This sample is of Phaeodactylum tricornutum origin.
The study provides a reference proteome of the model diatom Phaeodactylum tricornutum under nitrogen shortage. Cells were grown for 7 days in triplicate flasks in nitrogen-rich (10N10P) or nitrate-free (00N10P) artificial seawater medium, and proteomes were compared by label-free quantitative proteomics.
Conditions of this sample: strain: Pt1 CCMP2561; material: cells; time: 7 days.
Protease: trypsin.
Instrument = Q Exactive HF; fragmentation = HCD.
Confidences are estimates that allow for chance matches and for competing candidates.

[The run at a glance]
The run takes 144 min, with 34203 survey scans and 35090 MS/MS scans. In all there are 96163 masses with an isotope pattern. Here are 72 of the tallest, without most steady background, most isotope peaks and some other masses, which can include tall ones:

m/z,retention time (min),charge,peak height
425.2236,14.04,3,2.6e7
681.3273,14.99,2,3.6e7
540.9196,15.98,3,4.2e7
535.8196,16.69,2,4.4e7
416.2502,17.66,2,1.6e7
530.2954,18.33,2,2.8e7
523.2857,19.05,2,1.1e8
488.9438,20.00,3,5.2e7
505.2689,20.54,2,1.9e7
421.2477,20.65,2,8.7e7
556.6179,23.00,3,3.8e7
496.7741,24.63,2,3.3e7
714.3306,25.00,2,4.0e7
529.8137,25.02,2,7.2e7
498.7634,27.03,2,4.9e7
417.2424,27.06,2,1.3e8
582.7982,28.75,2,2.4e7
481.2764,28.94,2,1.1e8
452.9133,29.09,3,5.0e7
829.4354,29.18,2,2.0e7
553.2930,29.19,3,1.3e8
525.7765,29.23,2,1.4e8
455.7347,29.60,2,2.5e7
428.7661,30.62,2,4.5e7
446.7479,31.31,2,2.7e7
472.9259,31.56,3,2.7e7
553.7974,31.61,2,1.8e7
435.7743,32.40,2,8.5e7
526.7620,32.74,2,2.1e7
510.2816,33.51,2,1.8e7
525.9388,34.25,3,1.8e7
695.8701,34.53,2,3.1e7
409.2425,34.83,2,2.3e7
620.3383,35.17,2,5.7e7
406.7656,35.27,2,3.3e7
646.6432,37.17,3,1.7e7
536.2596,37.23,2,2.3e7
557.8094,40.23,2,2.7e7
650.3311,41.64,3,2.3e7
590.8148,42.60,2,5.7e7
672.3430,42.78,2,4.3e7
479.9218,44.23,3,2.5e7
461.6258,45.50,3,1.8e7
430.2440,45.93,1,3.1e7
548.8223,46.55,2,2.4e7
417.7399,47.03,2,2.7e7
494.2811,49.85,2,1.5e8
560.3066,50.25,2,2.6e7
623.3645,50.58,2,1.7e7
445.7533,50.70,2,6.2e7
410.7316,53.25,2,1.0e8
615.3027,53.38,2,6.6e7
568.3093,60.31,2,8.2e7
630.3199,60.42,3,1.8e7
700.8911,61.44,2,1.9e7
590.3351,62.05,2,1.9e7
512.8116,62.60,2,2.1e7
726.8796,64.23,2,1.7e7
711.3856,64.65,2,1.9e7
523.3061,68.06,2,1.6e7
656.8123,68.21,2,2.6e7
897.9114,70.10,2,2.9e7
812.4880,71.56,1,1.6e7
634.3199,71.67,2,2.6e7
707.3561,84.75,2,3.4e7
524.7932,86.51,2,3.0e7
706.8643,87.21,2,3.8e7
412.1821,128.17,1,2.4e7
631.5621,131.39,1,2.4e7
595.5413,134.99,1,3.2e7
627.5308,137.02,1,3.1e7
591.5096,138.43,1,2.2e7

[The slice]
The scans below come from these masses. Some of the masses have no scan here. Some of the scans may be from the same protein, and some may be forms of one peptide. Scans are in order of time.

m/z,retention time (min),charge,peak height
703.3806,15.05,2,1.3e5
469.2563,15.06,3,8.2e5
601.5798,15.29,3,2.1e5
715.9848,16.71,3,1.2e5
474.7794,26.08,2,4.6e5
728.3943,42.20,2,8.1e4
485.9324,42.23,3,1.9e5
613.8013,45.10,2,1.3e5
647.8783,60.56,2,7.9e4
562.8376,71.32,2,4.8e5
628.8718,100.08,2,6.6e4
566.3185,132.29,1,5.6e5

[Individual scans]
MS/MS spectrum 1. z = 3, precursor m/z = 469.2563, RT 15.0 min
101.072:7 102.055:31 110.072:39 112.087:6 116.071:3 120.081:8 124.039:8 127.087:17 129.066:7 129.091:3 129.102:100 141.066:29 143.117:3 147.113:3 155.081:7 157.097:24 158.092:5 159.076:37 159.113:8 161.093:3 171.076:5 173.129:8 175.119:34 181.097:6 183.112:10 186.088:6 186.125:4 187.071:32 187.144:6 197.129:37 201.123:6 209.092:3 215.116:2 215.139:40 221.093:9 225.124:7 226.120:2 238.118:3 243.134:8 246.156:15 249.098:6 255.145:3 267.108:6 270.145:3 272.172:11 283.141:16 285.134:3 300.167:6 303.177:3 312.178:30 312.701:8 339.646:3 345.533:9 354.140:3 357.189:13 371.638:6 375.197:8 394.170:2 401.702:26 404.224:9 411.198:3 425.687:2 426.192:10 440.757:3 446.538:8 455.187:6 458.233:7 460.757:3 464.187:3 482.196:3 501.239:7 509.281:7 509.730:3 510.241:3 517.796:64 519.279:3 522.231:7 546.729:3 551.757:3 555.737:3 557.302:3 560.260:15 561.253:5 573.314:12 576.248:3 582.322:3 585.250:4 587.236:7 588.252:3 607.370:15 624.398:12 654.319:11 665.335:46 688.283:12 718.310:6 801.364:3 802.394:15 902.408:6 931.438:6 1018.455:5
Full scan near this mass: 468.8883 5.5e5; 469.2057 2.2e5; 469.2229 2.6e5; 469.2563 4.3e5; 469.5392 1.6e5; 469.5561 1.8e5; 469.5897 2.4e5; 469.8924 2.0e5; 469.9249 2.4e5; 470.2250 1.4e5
Fragment annotation: immonium Q at 101.072; a1 at 102.055; immonium R-NH3 at 112.087; y1-NH3 at 158.092; y1 at 175.119; a2 at 215.139; b2-H2O at 225.124; b2 at 243.134; y2-NH3 at 255.145; y2 at 272.172; int. PGQ at 283.141; y5++ at 312.701; y9+++ at 345.533; int. PGQQ at 411.198; y7++ at 440.757; y8-NH3++ at 460.757; y9-NH3++ at 509.281; y9++ at 517.796; y10-H2O++ at 573.314; y10++ at 582.322; y5-NH3 at 607.370; y5 at 624.398
Peptide candidates:
1. ELEPGQQPVRPR: near certain, 99%
From: Tyrosine specific protein phosphatases domain-containing protein (PHATRDRAFT_45376, B7FXG9)
Likely interfering peptide: GEVTSEHFNTAGR/3 at m/z 468.89, with b2 at 187.071; y3 at 303.177; y4 at 404.224; y6 at 665.335; y7 at 802.394; y8 at 931.438

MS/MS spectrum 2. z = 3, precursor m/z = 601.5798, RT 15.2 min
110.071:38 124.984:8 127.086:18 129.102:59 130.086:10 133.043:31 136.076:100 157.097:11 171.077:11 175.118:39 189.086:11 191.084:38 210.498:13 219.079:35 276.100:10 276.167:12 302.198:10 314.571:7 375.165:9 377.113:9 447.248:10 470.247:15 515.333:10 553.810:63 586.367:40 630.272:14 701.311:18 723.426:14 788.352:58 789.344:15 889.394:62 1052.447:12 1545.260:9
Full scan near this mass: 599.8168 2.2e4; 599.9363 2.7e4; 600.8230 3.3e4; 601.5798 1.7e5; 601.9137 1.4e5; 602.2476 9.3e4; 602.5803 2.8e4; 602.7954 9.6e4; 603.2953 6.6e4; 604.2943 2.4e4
Fragment annotation: immonium H at 110.071; int. GV-CO at 129.102; immonium C(cam) at 133.043; immonium Y at 136.076; int. GV at 157.097; int. TS-H2O at 171.077; y1 at 175.118; int. TS at 189.086; a2 at 191.084; b2 at 219.079; b3 at 276.100; y2 at 276.167; b4 at 375.165; int. TDC[Carbamidomethyl] at 377.113; y4 at 470.247; y5 at 630.272; y6 at 701.311; y7 at 788.352; y8 at 889.394; y9 at 1052.447
Peptide candidates:
1. M[Oxidation]AGVTDC[Carbamidomethyl]YTSAC[Carbamidomethyl]GHTR: near certain, 99%
From: Small ribosomal subunit protein uS5 (PTTT1_LOCUS50395, A0A8J9TYP1)

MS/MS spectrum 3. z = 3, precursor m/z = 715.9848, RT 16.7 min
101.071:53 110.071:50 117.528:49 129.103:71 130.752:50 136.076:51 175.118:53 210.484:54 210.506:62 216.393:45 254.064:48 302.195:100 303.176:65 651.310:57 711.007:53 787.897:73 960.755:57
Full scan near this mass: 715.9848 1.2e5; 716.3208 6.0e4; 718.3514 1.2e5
Fragment annotation: no ion series assigned
Peptide candidates: not identified

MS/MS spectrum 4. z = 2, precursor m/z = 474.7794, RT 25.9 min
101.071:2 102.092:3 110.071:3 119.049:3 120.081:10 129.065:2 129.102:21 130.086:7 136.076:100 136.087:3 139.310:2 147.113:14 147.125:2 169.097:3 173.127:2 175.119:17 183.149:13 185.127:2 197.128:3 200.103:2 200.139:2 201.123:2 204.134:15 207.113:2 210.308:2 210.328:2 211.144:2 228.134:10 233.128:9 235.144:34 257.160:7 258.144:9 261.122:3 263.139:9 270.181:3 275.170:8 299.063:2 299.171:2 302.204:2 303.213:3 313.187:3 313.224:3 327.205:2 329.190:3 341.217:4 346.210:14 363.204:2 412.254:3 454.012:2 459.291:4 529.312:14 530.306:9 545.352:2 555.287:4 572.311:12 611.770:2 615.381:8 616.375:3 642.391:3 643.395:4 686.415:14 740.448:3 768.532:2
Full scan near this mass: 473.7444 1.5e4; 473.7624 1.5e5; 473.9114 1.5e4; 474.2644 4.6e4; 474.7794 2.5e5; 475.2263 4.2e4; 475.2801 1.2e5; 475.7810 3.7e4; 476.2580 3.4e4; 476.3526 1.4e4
Fragment annotation: immonium Q at 101.071; int. AG at 129.065; y1-H2O at 129.102; y1-NH3 at 130.086; immonium Y at 136.076; y1 at 147.113; int. LA at 185.127; int. AQ at 200.103; int. AGV at 228.134; a2 at 235.144; y2-H2O at 257.160; y2-NH3 at 258.144; b2 at 263.139; int. GVL at 270.181; y2 at 275.170; int. LAQ at 313.187; int. AGVL at 341.217; y3 at 346.210; int. VLAQ at 412.254; y4 at 459.291; y6 at 615.381; y7 at 686.415
Peptide candidates:
1. VYAGVLAQK: near certain, 99%
From: Uncharacterized protein (PTTT1_LOCUS52116, A0A8J9TZC9)

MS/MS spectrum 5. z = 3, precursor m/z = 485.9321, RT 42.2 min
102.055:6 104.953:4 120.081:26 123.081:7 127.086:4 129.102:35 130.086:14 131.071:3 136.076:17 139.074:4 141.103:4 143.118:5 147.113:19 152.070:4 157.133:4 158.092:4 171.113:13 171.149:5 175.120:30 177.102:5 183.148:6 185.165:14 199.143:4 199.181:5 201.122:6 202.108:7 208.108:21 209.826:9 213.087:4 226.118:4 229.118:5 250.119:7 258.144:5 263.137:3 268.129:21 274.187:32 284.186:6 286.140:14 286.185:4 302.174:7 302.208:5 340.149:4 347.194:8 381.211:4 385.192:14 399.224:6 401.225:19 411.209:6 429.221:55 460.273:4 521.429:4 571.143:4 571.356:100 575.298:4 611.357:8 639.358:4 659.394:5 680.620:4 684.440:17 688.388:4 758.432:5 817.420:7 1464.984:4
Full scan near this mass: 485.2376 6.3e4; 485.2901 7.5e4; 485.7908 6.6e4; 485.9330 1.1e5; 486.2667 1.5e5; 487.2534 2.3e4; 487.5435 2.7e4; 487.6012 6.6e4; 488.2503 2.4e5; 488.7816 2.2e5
Fragment annotation: immonium E at 102.055; y1-H2O at 129.102; y1-NH3 at 130.086; y1 at 147.113; y2-H2O at 258.144; y3 at 347.194; a4 at 401.225; b4-H2O at 411.209; b4 at 429.221; y4 at 460.273; y5 at 575.298; b6 at 639.358; y6 at 688.388; y7 at 817.420
Peptide candidates:
1. RGNTPIELDIAEK: near certain, 99%
From: Uncharacterized protein (UNC18, B7FYE7)

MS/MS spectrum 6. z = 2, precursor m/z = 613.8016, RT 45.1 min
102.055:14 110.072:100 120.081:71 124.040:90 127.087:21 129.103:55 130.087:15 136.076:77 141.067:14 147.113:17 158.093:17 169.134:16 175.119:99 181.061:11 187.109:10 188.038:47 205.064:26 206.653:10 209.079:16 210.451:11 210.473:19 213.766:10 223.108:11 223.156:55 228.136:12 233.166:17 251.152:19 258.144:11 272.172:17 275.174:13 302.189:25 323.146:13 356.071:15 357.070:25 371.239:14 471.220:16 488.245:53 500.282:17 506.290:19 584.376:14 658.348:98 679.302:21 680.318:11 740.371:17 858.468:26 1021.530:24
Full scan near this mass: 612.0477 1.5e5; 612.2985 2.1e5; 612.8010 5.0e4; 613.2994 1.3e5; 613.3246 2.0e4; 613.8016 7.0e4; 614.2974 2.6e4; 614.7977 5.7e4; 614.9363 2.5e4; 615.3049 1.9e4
Fragment annotation: immonium E at 102.055; immonium Y at 136.076; b2-CH4SO at 141.067; y1-NH3 at 158.093; y1 at 175.119; b2 at 205.064; int. SIG at 258.144; y4-NH3 at 471.220; y4 at 488.245; y6 at 658.348; y8 at 858.468; y9 at 1021.530
Peptide candidates:
1. GM[Oxidation]YSIGLPSER picked at isotope +1: near certain, 99%
From: UDP-N-acetylglucosamine diphosphorylase (PHATRDRAFT_54703, B7G2T1)

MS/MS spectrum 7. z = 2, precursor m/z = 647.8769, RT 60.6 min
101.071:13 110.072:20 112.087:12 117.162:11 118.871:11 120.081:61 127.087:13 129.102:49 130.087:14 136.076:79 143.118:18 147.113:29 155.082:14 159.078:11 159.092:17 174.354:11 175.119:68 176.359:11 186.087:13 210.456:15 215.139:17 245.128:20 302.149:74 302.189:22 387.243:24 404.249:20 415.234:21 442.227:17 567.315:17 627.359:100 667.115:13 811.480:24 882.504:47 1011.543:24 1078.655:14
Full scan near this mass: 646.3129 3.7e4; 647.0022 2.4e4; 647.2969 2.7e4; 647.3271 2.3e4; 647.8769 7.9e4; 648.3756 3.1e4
Fragment annotation: immonium Q at 101.071; immonium R-NH3 at 112.087; a2 at 143.118; y1 at 175.119; y5 at 627.359; y7 at 811.480
Peptide candidates:
1. LGIEAAIPQVQR: very likely, 90%
From: Uncharacterized protein (PHATRDRAFT_47080, B7G2D6)

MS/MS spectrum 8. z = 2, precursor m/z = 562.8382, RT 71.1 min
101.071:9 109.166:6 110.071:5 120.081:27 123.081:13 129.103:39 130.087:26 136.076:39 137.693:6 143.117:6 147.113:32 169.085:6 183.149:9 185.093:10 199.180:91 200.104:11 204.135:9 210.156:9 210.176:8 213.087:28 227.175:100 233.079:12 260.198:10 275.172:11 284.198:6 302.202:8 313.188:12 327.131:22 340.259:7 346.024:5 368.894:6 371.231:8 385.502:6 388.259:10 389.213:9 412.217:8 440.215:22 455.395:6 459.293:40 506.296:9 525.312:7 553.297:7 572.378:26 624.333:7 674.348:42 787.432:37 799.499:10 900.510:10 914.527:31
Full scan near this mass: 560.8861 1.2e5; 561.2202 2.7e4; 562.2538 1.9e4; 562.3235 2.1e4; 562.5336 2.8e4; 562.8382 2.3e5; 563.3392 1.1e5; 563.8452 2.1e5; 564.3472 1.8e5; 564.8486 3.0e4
Fragment annotation: immonium Q at 101.071; y1-H2O at 129.103; y1-NH3 at 130.087; y1 at 147.113; a2 at 183.149; y2 at 260.198; int. LAQ at 313.188; int. PDN at 327.131; y3-NH3 at 371.231; y3 at 388.259; a4 at 412.217; b4 at 440.215; y4 at 459.293; y9++ at 506.296; b5 at 553.297; y5 at 572.378; int. PDNLLA at 624.333; y7 at 799.499; y8 at 914.527
Peptide candidates:
1. LPDNLLAQIK: near certain, 99%
From: Uncharacterized protein (UNC18, B7FYE7)

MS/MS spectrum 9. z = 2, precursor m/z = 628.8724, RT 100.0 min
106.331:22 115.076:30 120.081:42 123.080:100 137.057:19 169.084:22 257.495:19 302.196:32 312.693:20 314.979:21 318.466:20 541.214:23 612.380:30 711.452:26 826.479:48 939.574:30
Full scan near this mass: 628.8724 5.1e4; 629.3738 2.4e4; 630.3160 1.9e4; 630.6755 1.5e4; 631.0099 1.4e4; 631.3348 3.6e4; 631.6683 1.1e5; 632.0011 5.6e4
Fragment annotation: immonium F at 120.081; y5 at 612.380; y6 at 711.452; y7 at 826.479; y8 at 939.574
Peptide candidates:
1. FGILDVQVPLR: very likely, 90%
From: Uncharacterized protein (PTTT1_LOCUS52116, A0A8J9TZC9)

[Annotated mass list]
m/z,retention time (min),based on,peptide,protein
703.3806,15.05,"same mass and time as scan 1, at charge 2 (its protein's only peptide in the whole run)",ELEPGQQPVRPR,Tyrosine specific protein phosphatases domain-containing protein (B7FXG9) (rests on one peptide)
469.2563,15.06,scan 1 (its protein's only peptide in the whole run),ELEPGQQPVRPR,Tyrosine specific protein phosphatases domain-containing protein (B7FXG9) (rests on one peptide)
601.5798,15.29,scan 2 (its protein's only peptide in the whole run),M[Oxidation]AGVTDC[Carbamidomethyl]YTSAC[Carbamidomethyl]GHTR,Small ribosomal subunit protein uS5 (A0A8J9TYP1) (rests on one peptide)
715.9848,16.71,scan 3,unknown,-
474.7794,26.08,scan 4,VYAGVLAQK,Uncharacterized protein (A0A8J9TZC9)
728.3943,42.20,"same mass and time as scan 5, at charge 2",RGNTPIELDIAEK,UNC18
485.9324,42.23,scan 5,RGNTPIELDIAEK,UNC18
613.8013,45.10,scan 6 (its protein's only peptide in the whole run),GM[Oxidation]YSIGLPSER picked at isotope +1,UDP-N-acetylglucosamine diphosphorylase (B7G2T1) (rests on one peptide)
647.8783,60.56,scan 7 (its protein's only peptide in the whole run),LGIEAAIPQVQR,Uncharacterized protein (B7G2D6) (rests on one peptide)
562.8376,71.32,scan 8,LPDNLLAQIK,UNC18
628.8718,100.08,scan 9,FGILDVQVPLR,Uncharacterized protein (A0A8J9TZC9)
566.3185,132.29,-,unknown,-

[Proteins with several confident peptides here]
- Scans 4 and 9: 2 peptides of Uncharacterized protein (PTTT1_LOCUS52116, A0A8J9TZC9). These scans cover residues 114-124 and 175-183 of its 493 residues.
- Scans 5 and 8: 2 peptides of Uncharacterized protein (UNC18, B7FYE7). These scans cover residues 86-95 and 137-149 of its 588 residues.